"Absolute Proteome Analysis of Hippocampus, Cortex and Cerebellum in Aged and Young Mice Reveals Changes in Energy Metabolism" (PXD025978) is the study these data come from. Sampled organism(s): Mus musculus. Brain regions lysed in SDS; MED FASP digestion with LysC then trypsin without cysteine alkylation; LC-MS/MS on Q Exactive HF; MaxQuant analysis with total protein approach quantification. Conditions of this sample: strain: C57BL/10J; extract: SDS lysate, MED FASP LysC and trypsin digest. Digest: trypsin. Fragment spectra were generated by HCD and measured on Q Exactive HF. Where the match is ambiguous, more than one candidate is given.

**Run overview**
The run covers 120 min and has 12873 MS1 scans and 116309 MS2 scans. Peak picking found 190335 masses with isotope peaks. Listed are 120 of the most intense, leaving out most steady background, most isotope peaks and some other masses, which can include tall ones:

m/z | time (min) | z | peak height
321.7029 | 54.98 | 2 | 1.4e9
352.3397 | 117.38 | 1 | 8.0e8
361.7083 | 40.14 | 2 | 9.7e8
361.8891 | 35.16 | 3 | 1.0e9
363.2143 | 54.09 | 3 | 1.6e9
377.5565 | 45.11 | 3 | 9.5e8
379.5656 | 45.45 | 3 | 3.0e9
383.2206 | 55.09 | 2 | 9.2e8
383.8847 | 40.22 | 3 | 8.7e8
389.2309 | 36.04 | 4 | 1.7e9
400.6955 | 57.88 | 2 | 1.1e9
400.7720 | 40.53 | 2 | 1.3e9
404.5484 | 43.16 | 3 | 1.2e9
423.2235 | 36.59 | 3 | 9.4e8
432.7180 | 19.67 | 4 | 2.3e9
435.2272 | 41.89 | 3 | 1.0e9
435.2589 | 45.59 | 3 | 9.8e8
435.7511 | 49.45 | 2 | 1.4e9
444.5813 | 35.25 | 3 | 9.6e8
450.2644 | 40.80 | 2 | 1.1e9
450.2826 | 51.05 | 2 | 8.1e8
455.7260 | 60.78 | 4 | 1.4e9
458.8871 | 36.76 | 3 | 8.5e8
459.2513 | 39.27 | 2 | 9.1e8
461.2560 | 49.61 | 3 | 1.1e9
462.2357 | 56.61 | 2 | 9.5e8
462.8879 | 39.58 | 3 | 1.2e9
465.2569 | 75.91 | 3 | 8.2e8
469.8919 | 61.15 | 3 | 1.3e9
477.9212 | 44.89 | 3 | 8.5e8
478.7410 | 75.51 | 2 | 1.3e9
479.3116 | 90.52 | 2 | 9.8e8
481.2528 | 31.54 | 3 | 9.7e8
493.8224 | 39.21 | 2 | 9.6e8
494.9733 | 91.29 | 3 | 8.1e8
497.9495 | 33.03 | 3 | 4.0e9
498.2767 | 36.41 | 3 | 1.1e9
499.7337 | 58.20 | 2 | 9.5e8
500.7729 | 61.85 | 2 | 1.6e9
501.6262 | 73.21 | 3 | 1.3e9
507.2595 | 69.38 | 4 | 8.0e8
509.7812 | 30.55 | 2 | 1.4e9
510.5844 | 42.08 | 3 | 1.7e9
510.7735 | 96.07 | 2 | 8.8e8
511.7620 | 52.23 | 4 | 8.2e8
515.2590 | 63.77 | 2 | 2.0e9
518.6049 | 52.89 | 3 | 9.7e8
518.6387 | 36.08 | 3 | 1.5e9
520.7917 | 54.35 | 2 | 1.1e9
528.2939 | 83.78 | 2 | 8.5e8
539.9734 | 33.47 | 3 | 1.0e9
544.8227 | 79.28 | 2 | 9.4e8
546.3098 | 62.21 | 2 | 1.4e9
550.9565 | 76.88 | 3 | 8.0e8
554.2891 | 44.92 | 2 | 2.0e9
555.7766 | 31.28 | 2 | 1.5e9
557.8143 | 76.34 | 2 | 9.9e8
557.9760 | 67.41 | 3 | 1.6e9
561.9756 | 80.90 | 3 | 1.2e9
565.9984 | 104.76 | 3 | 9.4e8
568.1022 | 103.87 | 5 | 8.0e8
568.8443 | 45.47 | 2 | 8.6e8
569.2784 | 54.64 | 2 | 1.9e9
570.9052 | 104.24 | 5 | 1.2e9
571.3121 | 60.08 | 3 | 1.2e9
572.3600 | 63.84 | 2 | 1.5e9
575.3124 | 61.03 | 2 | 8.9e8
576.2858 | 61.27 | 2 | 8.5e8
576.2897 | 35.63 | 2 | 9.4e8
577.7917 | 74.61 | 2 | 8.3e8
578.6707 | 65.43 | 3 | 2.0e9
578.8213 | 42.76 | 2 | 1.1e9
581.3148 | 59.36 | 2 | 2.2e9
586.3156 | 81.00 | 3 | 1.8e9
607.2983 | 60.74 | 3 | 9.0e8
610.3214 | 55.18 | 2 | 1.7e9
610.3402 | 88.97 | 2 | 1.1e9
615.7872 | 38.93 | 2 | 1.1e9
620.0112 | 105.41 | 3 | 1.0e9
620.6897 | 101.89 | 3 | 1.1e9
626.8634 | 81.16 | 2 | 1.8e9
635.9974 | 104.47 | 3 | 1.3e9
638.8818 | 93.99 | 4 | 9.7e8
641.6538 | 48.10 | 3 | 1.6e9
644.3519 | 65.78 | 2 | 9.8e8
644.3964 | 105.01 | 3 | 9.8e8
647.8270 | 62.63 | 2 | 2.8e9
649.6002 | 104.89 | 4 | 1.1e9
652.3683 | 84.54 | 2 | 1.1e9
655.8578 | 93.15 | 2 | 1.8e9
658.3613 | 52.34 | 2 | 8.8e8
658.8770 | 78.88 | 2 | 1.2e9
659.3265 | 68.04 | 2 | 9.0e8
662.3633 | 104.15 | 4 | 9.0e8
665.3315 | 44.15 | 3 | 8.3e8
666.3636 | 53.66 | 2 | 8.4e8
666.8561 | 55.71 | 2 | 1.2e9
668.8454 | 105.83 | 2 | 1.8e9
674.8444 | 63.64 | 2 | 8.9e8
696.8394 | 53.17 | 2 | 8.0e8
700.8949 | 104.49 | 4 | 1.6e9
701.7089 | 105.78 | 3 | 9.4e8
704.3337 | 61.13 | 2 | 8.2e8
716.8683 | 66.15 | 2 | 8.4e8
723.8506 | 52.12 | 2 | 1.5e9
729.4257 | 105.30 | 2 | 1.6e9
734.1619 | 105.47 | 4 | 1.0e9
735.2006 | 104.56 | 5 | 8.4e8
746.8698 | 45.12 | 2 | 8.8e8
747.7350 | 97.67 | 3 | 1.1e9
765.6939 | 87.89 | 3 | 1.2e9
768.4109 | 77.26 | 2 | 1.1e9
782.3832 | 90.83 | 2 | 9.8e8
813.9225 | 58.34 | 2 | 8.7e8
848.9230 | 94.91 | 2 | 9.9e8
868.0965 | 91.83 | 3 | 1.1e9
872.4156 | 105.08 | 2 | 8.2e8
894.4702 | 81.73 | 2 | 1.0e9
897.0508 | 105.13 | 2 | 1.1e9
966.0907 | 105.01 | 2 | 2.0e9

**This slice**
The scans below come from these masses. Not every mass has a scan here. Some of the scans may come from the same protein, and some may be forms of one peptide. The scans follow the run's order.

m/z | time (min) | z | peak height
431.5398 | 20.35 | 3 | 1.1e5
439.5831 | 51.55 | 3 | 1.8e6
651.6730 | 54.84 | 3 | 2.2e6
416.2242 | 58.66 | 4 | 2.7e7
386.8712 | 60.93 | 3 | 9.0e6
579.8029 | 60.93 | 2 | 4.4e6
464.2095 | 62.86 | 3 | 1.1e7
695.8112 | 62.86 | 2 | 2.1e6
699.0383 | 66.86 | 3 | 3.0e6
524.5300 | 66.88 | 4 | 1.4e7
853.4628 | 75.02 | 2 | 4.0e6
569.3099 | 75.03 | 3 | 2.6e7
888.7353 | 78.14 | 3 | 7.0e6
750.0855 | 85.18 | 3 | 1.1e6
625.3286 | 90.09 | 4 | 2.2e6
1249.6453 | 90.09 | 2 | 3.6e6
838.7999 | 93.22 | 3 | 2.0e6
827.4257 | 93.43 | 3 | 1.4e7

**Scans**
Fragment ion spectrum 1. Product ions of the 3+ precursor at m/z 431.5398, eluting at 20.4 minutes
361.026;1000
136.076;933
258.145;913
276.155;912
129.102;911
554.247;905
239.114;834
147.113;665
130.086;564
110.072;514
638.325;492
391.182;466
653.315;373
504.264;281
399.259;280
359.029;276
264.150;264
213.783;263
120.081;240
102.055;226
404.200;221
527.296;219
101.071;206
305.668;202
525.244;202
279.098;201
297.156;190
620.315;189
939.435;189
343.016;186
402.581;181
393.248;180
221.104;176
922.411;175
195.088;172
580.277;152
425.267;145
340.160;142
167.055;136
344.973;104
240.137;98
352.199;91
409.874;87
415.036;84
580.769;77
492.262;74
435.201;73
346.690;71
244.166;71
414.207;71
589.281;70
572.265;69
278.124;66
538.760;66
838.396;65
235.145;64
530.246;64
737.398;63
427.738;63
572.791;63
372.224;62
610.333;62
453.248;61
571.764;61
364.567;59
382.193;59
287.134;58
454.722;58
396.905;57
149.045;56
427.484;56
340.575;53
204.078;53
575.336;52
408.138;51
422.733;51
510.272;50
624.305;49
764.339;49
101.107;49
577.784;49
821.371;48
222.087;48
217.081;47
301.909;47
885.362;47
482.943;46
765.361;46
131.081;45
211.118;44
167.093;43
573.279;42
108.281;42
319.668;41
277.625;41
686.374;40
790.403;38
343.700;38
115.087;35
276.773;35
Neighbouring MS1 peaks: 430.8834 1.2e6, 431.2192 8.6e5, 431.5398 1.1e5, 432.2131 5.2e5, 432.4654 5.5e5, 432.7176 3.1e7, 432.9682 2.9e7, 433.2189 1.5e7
Best candidate: no reliable match
Some peaks fit a peptide that may have been co-isolated: ITHTGQVYDEK [z=3] - 147.113 (y1); 276.155 (y2); 352.199 (b3); 391.182 (y3); 453.248 (b4); 554.247 (y4); 638.325 (b6); 653.315 (y5); 737.398 (b7); 838.396 (y7); 939.435 (y8)

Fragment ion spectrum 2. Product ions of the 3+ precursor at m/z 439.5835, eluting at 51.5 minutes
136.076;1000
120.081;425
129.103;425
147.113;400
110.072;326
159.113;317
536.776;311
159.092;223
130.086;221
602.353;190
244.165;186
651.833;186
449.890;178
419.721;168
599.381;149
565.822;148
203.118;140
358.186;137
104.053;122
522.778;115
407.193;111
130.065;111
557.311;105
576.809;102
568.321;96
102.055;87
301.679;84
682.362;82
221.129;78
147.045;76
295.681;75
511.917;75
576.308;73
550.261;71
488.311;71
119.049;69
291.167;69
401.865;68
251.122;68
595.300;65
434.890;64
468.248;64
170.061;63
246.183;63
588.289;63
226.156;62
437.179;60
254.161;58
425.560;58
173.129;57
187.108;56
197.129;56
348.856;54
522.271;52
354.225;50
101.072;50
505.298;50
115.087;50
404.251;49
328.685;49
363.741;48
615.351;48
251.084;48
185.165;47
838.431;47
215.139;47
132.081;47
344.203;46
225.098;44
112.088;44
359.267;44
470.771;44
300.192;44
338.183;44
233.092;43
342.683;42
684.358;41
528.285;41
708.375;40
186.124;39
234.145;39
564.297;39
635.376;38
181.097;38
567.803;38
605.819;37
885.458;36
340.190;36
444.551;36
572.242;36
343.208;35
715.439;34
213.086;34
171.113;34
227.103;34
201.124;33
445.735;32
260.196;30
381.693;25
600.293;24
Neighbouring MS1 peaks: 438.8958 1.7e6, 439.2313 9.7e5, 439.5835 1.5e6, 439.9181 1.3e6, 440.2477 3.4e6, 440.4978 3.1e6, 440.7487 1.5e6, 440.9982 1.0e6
Best candidate: SVRPQNFELVK - almost certain, 99%
Source protein: Matrilin-4 (Matn4, O89029)
Peak annotations: 101.072 (imm Q); 102.055 (imm E); 112.088 (imm R-NH3); 120.081 (imm F); 129.103 (y1-H2O); 130.086 (y1-NH3); 147.113 (y1); 159.113 (a2); 187.108 (b2); 246.183 (y2); 343.208 (b3); 359.267 (y3); 488.311 (y4); 557.311 (y9-NH3++); 565.822 (y9++); 568.321 (b5); 576.809 (b10-H2O++); 615.351 (y10++); 635.376 (y5); 682.362 (b6)
Likely interfering peptide: YPDSHLPTLGSK [z=3] - 234.145 (y2); 291.167 (y3); 404.251 (y4); 505.298 (y5); 602.353 (y6); 715.439 (y7)

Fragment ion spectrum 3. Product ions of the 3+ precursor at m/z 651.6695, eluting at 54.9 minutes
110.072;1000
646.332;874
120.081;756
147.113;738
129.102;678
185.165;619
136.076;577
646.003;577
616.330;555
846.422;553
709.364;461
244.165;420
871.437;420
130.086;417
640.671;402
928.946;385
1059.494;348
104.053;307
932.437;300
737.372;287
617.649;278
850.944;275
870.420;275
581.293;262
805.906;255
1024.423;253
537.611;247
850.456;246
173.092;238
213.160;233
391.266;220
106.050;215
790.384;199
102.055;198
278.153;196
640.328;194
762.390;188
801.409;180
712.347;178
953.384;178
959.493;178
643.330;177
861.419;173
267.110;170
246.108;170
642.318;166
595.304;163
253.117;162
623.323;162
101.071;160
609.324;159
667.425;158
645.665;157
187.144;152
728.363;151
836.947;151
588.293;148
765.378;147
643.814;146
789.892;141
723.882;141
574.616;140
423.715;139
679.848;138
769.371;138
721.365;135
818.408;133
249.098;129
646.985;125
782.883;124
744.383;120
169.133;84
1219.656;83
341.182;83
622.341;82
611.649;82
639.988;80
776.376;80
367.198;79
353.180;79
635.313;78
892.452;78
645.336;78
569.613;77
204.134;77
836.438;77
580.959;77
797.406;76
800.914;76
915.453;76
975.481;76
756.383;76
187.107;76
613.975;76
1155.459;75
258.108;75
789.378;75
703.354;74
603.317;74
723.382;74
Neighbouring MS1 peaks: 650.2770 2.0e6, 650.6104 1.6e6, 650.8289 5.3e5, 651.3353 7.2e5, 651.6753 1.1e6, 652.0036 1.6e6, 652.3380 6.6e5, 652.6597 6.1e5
Best candidate: LVEHGLNETIHSRGGVFS with an M+1 precursor - highly likely, 90%
Source protein: Nuclear pore complex protein Nup54 (Nup54, Q8BTS4)
Peak annotations: 102.055 (imm E); 106.050 (y1); 110.072 (imm H); 120.081 (imm F); 185.165 (a2); 213.160 (b2); 253.117 (y2); 423.715 (y8++); 595.304 (y11++); 643.814 (y12-NH3++); 645.336 (precursor-H2O+++); 645.665 (precursor-NH3+++); 646.003 (precursor-NH3+++ 13C); 646.332 (precursor-NH3+++ 13C2); 709.364 (y7); 728.363 (y14-H2O++); 737.372 (y14++); 800.914 (b15++); 801.409 (b15++ 13C); 805.906 (y15++); 846.422 (y8); 850.456 (b16++); 861.419 (y16-H2O++); 870.420 (y16++); 892.452 (b8); 975.481 (b9-H2O)

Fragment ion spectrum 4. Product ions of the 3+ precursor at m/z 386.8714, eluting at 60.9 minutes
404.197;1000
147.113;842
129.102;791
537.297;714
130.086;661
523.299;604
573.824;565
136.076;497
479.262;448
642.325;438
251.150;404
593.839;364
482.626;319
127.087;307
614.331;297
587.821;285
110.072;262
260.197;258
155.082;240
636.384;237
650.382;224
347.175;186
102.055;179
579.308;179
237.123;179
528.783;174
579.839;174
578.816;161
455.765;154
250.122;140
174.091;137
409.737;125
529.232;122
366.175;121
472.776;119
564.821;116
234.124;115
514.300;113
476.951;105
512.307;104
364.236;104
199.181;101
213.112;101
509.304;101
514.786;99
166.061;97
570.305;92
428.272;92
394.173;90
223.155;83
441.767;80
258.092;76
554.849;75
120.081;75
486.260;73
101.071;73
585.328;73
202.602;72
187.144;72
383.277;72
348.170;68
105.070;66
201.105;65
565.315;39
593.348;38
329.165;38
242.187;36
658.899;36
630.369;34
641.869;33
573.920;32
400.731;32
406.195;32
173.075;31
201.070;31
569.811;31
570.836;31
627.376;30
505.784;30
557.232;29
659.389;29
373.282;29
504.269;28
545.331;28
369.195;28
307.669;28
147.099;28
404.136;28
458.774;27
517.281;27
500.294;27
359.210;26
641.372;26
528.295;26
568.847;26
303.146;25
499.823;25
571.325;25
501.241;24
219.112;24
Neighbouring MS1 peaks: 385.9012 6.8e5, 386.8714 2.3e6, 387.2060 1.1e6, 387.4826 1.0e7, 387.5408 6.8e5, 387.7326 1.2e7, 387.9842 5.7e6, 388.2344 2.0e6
Best candidate: LHLDYIGPCK - almost certain, 99%
Source protein: SPARC (Sparc, P07214)
Peak annotations: 110.072 (imm H); 129.102 (y1-H2O); 130.086 (y1-NH3); 136.076 (imm Y); 147.113 (y1); 174.091 (y3++); 202.602 (y4++); 223.155 (a2); 250.122 (y2); 251.150 (b2); 258.092 (GPC internal); 329.165 (y3-H2O); 347.175 (y3); 364.236 (b3); 366.175 (HLD internal); 404.197 (y4); 479.262 (b4); 517.281 (y5); 614.331 (a5); 642.325 (b5)

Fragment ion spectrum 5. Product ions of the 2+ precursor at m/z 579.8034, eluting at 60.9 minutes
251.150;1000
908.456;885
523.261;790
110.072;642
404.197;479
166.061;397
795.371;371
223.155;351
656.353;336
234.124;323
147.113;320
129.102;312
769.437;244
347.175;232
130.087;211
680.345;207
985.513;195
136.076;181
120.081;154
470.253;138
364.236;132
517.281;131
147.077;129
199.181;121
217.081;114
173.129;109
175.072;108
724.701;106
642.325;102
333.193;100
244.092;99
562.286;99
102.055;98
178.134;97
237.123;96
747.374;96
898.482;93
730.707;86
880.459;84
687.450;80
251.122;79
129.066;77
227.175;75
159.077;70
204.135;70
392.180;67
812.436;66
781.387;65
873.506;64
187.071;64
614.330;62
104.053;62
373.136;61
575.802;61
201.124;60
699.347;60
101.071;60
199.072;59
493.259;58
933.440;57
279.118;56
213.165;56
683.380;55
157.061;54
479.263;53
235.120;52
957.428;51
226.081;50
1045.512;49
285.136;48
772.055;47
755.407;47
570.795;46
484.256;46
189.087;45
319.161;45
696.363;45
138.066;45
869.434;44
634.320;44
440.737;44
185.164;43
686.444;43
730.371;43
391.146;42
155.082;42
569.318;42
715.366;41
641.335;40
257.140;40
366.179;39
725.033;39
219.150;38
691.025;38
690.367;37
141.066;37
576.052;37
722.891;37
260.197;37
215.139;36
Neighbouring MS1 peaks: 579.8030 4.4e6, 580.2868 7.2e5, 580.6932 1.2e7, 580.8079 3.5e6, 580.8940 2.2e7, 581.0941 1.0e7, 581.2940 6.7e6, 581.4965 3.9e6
Same neutral mass as scan 4, at another charge and at about the same time. Recurring here: that scan's b2, b3, b4, b5, y1, y3, y4 and y5.
Best candidate: LHLDYIGPCK - almost certain, 99%
Source protein: SPARC (Sparc, P07214)
Peak annotations: 110.072 (imm H); 129.102 (y1-H2O); 130.087 (y1-NH3); 136.076 (imm Y); 147.113 (y1); 155.082 (GP internal); 223.155 (a2); 251.150 (b2); 347.175 (y3); 364.236 (b3); 366.179 (HLD internal); 392.180 (LDY internal); 404.197 (y4); 479.263 (b4); 517.281 (y5); 523.261 (y9++); 570.795 (precursor-H2O++); 614.330 (a5); 642.325 (b5); 680.345 (y6); 755.407 (b6); 795.371 (y7); 812.436 (b7); 908.456 (y8); 1045.512 (y9)

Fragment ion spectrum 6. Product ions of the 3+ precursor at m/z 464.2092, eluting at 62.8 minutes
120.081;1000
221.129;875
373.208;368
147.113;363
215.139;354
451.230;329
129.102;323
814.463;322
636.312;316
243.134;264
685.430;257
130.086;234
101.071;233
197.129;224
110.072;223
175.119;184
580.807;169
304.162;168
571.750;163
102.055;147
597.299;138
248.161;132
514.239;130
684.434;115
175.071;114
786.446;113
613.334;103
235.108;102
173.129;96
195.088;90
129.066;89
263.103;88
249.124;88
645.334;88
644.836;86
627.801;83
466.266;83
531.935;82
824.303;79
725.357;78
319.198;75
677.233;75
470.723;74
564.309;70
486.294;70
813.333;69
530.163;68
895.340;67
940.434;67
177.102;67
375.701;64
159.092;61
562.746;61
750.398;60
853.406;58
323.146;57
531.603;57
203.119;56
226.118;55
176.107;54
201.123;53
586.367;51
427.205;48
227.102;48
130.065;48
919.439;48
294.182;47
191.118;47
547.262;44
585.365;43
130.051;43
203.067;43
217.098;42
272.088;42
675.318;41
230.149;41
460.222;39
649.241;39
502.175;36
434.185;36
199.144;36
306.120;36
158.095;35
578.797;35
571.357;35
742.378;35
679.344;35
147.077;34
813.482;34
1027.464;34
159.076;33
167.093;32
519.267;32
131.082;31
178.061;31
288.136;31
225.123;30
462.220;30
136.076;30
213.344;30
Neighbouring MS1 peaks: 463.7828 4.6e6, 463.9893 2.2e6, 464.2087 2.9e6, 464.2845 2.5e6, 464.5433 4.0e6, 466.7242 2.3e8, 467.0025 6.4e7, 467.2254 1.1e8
Best candidate: TFDSSCHFFATK - almost certain, 99%
Source protein: SPARC (Sparc, P07214)
Peak annotations: 110.072 (imm H); 120.081 (imm F); 129.102 (y1-H2O); 130.086 (y1-NH3); 147.113 (y1); 221.129 (a2); 225.123 (y4-NH3++); 230.149 (y2-H2O); 248.161 (y2); 249.124 (b2); 319.198 (y3); 375.701 (y6++); 427.205 (y7++); 466.266 (y4); 470.723 (y8++); 514.239 (y9++); 562.746 (y10-H2O++); 571.750 (y10++); 613.334 (y5); 750.398 (y6); 853.406 (y7); 940.434 (y8); 1027.464 (y9)
Likely interfering peptide: IEVVLPEK [z=2] - 243.134 (b2); 373.208 (y3); 486.294 (y4); 585.365 (y5); 684.434 (y6)

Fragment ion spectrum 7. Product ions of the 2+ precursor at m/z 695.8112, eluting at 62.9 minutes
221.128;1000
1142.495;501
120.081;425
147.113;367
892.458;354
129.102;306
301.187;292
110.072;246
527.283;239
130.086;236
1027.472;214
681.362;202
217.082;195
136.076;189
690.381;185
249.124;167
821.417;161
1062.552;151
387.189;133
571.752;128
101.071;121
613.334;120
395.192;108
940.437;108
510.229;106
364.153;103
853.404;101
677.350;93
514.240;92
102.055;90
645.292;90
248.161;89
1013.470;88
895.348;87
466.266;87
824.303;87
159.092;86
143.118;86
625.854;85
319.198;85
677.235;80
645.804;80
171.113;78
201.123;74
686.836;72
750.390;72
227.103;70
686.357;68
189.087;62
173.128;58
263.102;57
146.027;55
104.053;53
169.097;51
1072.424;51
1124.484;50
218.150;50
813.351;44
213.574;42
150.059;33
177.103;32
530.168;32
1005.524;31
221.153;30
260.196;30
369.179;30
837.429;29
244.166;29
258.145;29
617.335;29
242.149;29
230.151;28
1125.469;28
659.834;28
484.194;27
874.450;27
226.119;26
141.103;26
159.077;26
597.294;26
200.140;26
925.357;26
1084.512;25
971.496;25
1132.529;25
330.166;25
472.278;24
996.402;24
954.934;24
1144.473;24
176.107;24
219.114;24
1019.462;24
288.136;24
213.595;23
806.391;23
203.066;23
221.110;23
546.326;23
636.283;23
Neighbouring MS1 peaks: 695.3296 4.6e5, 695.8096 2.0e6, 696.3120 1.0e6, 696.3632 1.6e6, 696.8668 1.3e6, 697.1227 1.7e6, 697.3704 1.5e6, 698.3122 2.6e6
The same neutral mass as scan 6, in a different charge state and at about the same time. Recurring here: that scan's y4, y5, y6, y7, y8, y9, y9++ and y10++.
Best candidate: TFDSSCHFFATK - almost certain, 99%
Source protein: SPARC (Sparc, P07214)
Peak annotations: 110.072 (imm H); 120.081 (imm F); 129.102 (y1-H2O); 130.086 (y1-NH3); 147.113 (y1); 203.066 (DS internal); 219.114 (FA internal); 221.128 (a2); 230.151 (y2-H2O); 248.161 (y2); 249.124 (b2); 263.102 (FD internal); 301.187 (y3-H2O); 319.198 (y3); 364.153 (b3); 466.266 (y4); 514.240 (y9++); 571.752 (y10++); 613.334 (y5); 636.283 (y11-H2O++); 750.390 (y6); 853.404 (y7); 925.357 (b8); 940.437 (y8); 1027.472 (y9); 1072.424 (b9); 1124.484 (y10-H2O); 1125.469 (y10-NH3); 1142.495 (y10)
Likely interfering peptide: SEIGIAMGSGTAVAK [z=2] - 217.082 (b2); 218.150 (y2); 330.166 (b3); 387.189 (b4); 546.326 (y6); 690.381 (y8); 821.417 (y9); 892.458 (y10)

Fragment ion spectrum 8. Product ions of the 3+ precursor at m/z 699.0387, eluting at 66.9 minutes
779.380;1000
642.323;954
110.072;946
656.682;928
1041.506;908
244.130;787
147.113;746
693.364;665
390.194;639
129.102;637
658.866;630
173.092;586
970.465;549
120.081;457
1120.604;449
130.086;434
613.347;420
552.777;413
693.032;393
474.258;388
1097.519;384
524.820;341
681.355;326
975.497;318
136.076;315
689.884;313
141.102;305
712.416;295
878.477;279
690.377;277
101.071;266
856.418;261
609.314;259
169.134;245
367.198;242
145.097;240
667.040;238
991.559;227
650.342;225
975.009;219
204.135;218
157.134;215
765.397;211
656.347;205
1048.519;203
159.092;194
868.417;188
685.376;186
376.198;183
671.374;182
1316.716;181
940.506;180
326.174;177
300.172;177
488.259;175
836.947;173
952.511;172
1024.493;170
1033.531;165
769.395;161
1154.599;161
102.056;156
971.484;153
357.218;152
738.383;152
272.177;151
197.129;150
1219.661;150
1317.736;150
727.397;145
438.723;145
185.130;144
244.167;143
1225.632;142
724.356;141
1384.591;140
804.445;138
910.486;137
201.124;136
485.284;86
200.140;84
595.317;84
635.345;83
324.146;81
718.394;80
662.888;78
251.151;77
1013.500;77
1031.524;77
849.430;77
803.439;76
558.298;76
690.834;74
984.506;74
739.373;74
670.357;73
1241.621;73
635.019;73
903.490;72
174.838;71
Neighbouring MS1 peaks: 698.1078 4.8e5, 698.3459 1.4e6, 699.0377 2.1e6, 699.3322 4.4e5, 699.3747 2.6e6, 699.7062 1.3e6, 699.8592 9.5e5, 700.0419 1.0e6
Best candidate: RLEAGDHPVELLARDFEK - almost certain, 99%
Source protein: SPARC (Sparc, P07214)
Peak annotations: 102.056 (imm E); 110.072 (imm H); 120.081 (imm F); 129.102 (y1-H2O); 130.086 (y1-NH3); 147.113 (y1); 326.174 (PVE internal); 390.194 (b7++); 438.723 (b8++); 488.259 (b9++); 552.777 (b10++); 609.314 (b11++); 642.323 (b6); 650.342 (y11-NH3++); 658.866 (y11++); 693.032 (precursor-H2O+++); 693.364 (precursor-NH3+++); 718.394 (y12-H2O++); 727.397 (y12++); 765.397 (y6); 779.380 (b7); 836.947 (b15++); 878.477 (y7); 910.486 (b16++); 975.009 (b17++); 975.497 (b9); 991.559 (y8); 1120.604 (y9); 1219.661 (y10); 1316.716 (y11)
Likely interfering peptide: TAAIANSMNYLTK [z=2] - 173.092 (b2); 244.130 (b3); 769.395 (y6); 970.465 (y8); 1041.506 (y9); 1225.632 (y11)

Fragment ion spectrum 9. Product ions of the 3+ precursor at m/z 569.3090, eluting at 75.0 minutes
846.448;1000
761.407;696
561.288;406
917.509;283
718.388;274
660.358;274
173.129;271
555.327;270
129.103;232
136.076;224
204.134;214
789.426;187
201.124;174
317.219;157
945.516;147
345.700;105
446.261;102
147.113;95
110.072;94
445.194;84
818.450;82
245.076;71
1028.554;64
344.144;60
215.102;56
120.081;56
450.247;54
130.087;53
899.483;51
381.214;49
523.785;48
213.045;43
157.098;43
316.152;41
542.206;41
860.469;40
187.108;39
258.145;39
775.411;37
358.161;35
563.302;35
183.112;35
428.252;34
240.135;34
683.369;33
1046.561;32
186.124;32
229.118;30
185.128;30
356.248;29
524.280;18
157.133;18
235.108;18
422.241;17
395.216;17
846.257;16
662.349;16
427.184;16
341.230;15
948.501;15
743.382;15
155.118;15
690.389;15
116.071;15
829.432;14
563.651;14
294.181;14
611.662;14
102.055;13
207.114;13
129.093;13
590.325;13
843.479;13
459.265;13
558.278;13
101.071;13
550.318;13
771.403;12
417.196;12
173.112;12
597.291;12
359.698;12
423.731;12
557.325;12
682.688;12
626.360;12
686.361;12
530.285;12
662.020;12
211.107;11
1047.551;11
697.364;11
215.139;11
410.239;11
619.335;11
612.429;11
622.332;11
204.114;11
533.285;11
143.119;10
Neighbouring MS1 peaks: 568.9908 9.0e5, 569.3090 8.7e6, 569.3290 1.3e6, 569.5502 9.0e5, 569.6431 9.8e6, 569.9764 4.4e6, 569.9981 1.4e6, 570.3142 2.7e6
Best candidate: ALRVDYAGVTVDELGK - almost certain, 99%
Source protein: Phosphatidylethanolamine-binding protein 1 (Pebp1, P70296)
Peak annotations: 102.055 (imm E); 129.103 (y1-H2O); 130.087 (y1-NH3); 136.076 (imm Y); 147.113 (y1); 157.098 (GV internal); 157.133 (a2); 173.129 (VT-CO internal); 183.112 (VT-H2O internal); 185.128 (b2); 186.124 (y2-H2O); 187.108 (y2-NH3); 201.124 (VT internal); 204.134 (y2); 207.114 (YA-CO internal); 215.102 (VD internal); 235.108 (YA internal); 240.135 (GVT-H2O internal); 245.076 (DE internal); 258.145 (GVT internal); 316.152 (TVD internal); 317.219 (y3); 341.230 (b3); 344.144 (VDE internal); 358.161 (DEL internal); 359.698 (b6++); 395.216 (b7++); 423.731 (b8++); 428.252 (y4-H2O); 445.194 (TVDE internal); 446.261 (y4); 450.247 (y9-H2O++); 523.785 (b10++); 555.327 (b5); 561.288 (y5); 563.302 (precursor-H2O+++); 660.358 (y6); 690.389 (a6); 718.388 (b6); 761.407 (y7); 789.426 (b7); 818.450 (a8); 846.448 (b8); 860.469 (y8); 899.483 (y9-H2O); 945.516 (b9); 1028.554 (b10-H2O); 1046.561 (b10)

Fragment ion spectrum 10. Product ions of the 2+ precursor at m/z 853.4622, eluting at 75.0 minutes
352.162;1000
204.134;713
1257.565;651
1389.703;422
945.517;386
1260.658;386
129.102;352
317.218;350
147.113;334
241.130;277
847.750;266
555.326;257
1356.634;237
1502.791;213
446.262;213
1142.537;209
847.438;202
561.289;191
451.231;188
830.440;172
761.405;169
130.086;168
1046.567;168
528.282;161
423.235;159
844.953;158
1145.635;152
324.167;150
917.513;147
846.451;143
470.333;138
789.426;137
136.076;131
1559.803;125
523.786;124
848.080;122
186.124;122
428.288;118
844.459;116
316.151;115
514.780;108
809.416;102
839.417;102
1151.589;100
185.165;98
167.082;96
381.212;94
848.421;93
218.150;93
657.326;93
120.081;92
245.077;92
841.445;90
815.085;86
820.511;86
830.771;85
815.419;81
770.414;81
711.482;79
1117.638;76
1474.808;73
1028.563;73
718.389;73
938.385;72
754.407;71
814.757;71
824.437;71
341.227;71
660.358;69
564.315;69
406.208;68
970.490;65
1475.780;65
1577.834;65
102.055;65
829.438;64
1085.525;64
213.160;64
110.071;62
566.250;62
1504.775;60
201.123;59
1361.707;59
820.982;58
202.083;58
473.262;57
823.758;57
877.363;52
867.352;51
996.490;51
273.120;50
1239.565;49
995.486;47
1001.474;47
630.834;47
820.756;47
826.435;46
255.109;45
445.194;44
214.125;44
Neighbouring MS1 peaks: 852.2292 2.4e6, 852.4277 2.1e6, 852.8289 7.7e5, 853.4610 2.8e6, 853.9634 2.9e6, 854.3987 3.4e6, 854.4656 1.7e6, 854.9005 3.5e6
Same neutral mass as scan 9, at another charge and at about the same time. The peaks in common include that scan's b10++, y1, y2, y3, y4, y5, y6 and y7.
Best candidate: ALRVDYAGVTVDELGK - almost certain, 99%
Source protein: Phosphatidylethanolamine-binding protein 1 (Pebp1, P70296)
Peak annotations: 102.055 (imm E); 129.102 (y1-H2O); 130.086 (y1-NH3); 136.076 (imm Y); 147.113 (y1); 186.124 (y2-H2O); 201.123 (VT internal); 204.134 (y2); 245.077 (DE internal); 316.151 (TVD internal); 317.218 (y3); 341.227 (b3); 445.194 (TVDE internal); 446.262 (y4); 473.262 (b9++); 514.780 (b10-H2O++); 523.786 (b10++); 555.326 (b5); 561.289 (y5); 564.315 (b11-H2O++); 630.834 (b12++); 660.358 (y6); 718.389 (b6); 761.405 (y7); 789.426 (b7); 844.459 (precursor-H2O++); 844.953 (precursor-NH3++); 846.451 (b8); 945.517 (b9); 1028.563 (b10-H2O); 1046.567 (b10); 1117.638 (a11); 1145.635 (b11); 1151.589 (y11); 1260.658 (b12); 1361.707 (a13); 1389.703 (b13); 1502.791 (b14); 1504.775 (y14-NH3); 1559.803 (b15)

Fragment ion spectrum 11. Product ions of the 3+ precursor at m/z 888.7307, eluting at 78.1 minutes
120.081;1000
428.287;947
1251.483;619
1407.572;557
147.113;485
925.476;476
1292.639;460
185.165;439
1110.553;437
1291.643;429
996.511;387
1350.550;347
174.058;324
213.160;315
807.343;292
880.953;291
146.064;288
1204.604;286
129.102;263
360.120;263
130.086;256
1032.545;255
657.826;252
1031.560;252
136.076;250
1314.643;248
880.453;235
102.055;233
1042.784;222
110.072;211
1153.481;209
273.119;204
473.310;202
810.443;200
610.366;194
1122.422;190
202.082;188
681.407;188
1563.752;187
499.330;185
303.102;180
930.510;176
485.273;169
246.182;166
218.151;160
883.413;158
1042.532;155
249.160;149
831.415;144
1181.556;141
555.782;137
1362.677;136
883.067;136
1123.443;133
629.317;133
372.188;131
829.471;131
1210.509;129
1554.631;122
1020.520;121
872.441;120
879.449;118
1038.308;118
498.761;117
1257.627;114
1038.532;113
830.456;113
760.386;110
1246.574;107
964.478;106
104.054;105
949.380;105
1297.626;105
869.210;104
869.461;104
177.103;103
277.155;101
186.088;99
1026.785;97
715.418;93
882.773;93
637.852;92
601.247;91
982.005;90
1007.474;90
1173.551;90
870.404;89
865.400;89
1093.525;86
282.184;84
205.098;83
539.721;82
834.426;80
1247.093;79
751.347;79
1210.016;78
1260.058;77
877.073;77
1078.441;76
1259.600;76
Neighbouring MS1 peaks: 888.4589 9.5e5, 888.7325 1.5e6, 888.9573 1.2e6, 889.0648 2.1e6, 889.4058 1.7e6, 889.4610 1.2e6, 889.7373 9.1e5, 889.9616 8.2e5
Best candidate: [+42.0106]-MEGYQRPCDEVGFNADEAHNIVK - almost certain, 99%
Source protein: Dynein light chain Tctex-type 3 (Dynlt3, P56387)
Peak annotations: 102.055 (imm E); 104.054 (imm M); 110.072 (imm H); 120.081 (imm F); 129.102 (y1-H2O); 130.086 (y1-NH3); 136.076 (imm Y); 146.064 (a1); 147.113 (y1); 174.058 (b1); 177.103 (GF-CO internal); 185.165 (IV-CO internal); 186.088 (NA internal); 205.098 (GF internal); 213.160 (IV internal); 246.182 (y2); 303.102 (b2); 360.120 (b3); 473.310 (y4); 498.761 (y9++); 555.782 (y10++); 610.366 (y5); 629.317 (y11++); 657.826 (y12++); 681.407 (y6); 807.343 (b6); 810.443 (y7); 883.067 (precursor-NH3+++); 925.476 (y8); 996.511 (y9); 1007.474 (y18++); 1093.525 (y10-NH3); 1110.553 (y10); 1122.422 (b9); 1153.481 (b20++); 1181.556 (y21++); 1210.016 (b21++); 1210.509 (b21++ 13C); 1251.483 (b10); 1257.627 (y11); 1297.626 (y12-NH3); 1314.643 (y12); 1350.550 (b11); 1407.572 (b12); 1554.631 (b13)

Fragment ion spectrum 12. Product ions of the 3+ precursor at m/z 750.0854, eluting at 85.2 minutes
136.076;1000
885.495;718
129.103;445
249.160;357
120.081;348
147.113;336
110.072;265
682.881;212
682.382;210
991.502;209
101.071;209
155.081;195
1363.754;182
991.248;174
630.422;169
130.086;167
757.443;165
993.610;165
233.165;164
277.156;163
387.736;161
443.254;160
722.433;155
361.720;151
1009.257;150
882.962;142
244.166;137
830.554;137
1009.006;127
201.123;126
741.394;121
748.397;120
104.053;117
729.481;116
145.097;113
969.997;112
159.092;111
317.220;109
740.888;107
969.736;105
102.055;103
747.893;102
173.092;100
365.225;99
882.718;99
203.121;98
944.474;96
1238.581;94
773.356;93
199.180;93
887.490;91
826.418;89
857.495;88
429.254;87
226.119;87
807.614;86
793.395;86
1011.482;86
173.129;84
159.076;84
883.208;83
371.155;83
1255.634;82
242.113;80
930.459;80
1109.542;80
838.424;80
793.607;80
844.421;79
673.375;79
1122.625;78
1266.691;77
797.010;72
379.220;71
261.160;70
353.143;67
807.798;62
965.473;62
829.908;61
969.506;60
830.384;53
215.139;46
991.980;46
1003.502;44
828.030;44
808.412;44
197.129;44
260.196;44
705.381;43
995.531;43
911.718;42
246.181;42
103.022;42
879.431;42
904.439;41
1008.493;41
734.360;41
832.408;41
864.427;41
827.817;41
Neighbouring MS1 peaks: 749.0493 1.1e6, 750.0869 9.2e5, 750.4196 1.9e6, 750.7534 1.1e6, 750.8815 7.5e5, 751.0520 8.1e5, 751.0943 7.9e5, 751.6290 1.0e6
Best candidate: YPLRNLQPGSEYTVTLVAVK - almost certain, 99%
Source protein: Fibronectin (Fn1, P11276)
Peak annotations: 101.071 (imm Q); 102.055 (imm E); 129.103 (y1-H2O); 130.086 (y1-NH3); 136.076 (imm Y); 147.113 (y1); 242.113 (PGS internal); 246.181 (y2); 317.220 (y3); 371.155 (PGSE internal); 379.220 (b6++); 443.254 (b7++); 630.422 (y6); 673.375 (y13-H2O++); 682.382 (y13++); 682.881 (y13++ 13C); 722.433 (PLRNLQ internal); 729.481 (y7); 757.443 (b6); 857.495 (a7); 885.495 (b7); 993.610 (y9); 1122.625 (y10); 1255.634 (b11); 1266.691 (y12); 1363.754 (y13)

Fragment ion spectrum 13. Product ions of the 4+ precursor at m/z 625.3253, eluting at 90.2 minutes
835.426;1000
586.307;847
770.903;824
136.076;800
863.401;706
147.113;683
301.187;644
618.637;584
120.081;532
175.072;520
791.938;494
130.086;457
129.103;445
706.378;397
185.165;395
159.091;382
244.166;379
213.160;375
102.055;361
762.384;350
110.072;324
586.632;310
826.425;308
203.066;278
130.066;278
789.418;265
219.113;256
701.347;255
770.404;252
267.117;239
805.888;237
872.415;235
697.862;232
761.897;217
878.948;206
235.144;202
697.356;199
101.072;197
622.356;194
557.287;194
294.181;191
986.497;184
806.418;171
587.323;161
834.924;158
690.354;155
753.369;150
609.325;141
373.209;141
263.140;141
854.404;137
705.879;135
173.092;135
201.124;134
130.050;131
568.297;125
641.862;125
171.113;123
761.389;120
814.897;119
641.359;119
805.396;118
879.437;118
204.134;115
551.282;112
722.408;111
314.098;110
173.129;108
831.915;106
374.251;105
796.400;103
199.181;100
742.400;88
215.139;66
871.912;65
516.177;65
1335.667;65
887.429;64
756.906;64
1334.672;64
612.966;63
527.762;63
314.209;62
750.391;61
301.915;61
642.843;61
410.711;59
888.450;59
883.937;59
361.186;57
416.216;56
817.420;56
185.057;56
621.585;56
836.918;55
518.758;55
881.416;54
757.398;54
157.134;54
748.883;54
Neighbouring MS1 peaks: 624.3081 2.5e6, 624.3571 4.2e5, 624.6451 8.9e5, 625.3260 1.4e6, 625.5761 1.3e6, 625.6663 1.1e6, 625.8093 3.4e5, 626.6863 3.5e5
Best candidate: VLTPTQVMNRPSSISWDGLDPGK - highly likely, 90%
Source protein: Phosphatidylethanolamine-binding protein 1 (Pebp1, P70296)
Peak annotations: 101.072 (imm Q); 129.103 (y1-H2O); 130.086 (y1-NH3); 147.113 (y1); 159.091 (imm W); 185.165 (a2); 204.134 (y2); 213.160 (b2); 301.187 (y3); 314.209 (b3); 416.216 (y4); 622.356 (b6-H2O); 697.356 (b13-H2O++); 697.862 (b13-NH3++); 701.347 (y7); 706.378 (b13++); 722.408 (b7-NH3); 748.883 (y14-H2O++); 805.888 (y15-H2O++); 806.418 (b15++); 814.897 (y15++); 871.912 (y16-NH3++); 887.429 (y8)

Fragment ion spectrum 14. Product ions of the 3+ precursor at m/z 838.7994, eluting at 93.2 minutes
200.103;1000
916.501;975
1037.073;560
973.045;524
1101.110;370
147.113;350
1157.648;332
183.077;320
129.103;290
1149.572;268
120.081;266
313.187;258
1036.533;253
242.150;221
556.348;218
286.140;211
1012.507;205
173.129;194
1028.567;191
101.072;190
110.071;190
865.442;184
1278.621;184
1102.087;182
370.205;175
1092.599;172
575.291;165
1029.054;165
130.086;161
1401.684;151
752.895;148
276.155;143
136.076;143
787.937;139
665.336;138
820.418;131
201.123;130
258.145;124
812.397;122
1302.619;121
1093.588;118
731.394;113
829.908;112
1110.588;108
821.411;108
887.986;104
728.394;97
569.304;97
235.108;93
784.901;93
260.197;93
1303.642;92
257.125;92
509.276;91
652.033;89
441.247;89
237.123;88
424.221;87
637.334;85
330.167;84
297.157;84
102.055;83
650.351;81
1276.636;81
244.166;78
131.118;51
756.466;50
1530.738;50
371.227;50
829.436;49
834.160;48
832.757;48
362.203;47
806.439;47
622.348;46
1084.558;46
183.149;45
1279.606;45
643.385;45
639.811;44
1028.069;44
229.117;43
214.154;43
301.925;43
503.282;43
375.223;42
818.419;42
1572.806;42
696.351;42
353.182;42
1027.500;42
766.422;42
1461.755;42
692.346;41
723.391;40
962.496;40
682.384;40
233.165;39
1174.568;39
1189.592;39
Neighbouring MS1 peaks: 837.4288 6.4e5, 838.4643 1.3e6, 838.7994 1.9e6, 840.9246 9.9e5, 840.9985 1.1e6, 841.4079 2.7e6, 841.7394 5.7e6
Best candidate: AQLQQLGVTLSMTRTELSPAQIK with an M+1 precursor - almost certain, 99%
Source protein: Nuclear pore complex protein Nup54 (Nup54, Q8BTS4)
Peak annotations: 101.072 (imm Q); 102.055 (imm E); 129.103 (y1-H2O); 130.086 (y1-NH3); 147.113 (y1); 173.129 (VT-CO internal); 183.077 (b2-NH3); 200.103 (b2); 201.123 (VT internal); 214.154 (QL-CO internal); 242.150 (QL internal); 257.125 (QQ internal); 258.145 (GVT internal); 260.197 (y2); 297.157 (PAQ internal); 313.187 (b3); 330.167 (ELS internal); 371.227 (y3-NH3); 424.221 (b4-NH3); 441.247 (b4); 556.348 (y5); 569.304 (b5); 622.348 (y11++); 643.385 (y6); 682.384 (b6); 731.394 (y13++); 756.466 (y7); 787.937 (y14++); 806.439 (b15-NH3++); 829.436 (y15-H2O++); 887.986 (y16++); 916.501 (y17++); 973.045 (y18++); 1028.069 (b19++); 1028.567 (y19-NH3++); 1037.073 (y19++); 1092.599 (y20-NH3++); 1101.110 (y20++); 1157.648 (y21++); 1461.755 (y13)

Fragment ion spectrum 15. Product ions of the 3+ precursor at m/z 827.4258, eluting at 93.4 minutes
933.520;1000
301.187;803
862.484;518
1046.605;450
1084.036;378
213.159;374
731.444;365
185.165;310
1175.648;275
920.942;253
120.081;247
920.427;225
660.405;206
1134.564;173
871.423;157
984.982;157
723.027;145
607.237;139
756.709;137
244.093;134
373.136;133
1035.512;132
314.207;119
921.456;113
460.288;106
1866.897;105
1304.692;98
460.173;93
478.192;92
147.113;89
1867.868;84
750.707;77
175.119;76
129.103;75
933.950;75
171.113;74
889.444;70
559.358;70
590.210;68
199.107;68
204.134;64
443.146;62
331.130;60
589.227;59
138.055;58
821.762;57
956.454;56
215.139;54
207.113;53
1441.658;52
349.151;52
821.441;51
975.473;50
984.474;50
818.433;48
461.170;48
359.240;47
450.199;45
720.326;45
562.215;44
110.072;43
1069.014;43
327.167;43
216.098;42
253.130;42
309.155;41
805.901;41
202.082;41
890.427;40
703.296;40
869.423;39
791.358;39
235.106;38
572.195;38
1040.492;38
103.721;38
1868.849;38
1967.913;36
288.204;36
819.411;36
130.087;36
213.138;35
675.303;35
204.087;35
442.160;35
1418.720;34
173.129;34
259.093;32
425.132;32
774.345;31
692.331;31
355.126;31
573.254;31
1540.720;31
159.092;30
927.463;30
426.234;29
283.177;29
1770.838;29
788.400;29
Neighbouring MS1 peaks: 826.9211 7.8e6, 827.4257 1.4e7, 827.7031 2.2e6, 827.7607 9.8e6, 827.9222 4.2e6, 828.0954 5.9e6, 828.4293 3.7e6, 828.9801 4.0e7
Best candidate: VLTPTQVMNRPSSISWD[-18.0106]GLDPGK - about even, 40%; else VLTPTQVMNRPSSISWDGLD[-18.0106]PGK - about even, 40%
Too few site-determining ions to place the modification firmly.
Source protein: Phosphatidylethanolamine-binding protein 1 (Pebp1, P70296), if the peptide is right
Peak annotations for the first candidate: 129.103 (y1-H2O); 130.087 (y1-NH3); 147.113 (y1); 159.092 (imm W); 185.165 (a2); 204.134 (y2); 213.159 (b2); 283.177 (y3-H2O); 301.187 (y3); 309.155 (PTQ-H2O internal); 314.207 (b3); 327.167 (PTQ internal); 426.234 (PTQV internal); 723.027 (y20+++); 756.709 (y21+++); 805.901 (y15++); 821.762 (precursor-NH3+++); 869.423 (y8); 871.423 (y16++); 920.942 (y17++); 956.454 (y9); 984.982 (y18++); 1035.512 (y19++); 1084.036 (y20++); 1134.564 (y21++)

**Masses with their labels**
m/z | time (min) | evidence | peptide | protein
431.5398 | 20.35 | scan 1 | unlabelled | -
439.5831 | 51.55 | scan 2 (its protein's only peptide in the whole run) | SVRPQNFELVK | Matn4 (rests on one peptide)
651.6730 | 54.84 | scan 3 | LVEHGLNETIHSRGGVFS with an M+1 precursor | Nup54
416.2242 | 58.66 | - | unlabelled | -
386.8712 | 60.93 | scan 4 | LHLDYIGPCK | Sparc
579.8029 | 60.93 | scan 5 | LHLDYIGPCK | Sparc
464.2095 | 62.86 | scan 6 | TFDSSCHFFATK | Sparc
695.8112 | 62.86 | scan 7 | TFDSSCHFFATK | Sparc
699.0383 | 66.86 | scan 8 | RLEAGDHPVELLARDFEK | Sparc
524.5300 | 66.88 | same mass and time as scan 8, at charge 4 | RLEAGDHPVELLARDFEK | Sparc
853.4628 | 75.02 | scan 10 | ALRVDYAGVTVDELGK | Pebp1
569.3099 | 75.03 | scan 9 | ALRVDYAGVTVDELGK | Pebp1
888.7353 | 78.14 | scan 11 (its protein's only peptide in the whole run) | [+42.0106]-MEGYQRPCDEVGFNADEAHNIVK | Dynlt3 (rests on one peptide)
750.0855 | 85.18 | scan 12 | YPLRNLQPGSEYTVTLVAVK | Fn1
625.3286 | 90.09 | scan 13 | VLTPTQVMNRPSSISWDGLDPGK | Pebp1
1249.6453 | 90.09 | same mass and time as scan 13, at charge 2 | VLTPTQVMNRPSSISWDGLDPGK | Pebp1
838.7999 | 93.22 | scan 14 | AQLQQLGVTLSMTRTELSPAQIK with an M+1 precursor | Nup54
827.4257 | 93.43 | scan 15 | VLTPTQVMNRPSSISWD[-18.0106]GLDPGK (only a guess) | Pebp1, if the peptide is right

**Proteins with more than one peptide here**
- Scans 3 and 14: 2 peptides of Nuclear pore complex protein Nup54 (Nup54, Q8BTS4). These scans cover residues 275-297 and 493-510 of its 510 residues.
- Scans 4, 5, 6, 7 and 8: 3 peptides of SPARC (Sparc, P07214). These scans cover residues 117-128, 140-149 and 204-221 of its 302 residues.
- Scans 9, 10 and 13: 2 peptides of Phosphatidylethanolamine-binding protein 1 (Pebp1, P70296). These scans cover residues 24-62 of its 187 residues. Scan 15 may belong here too.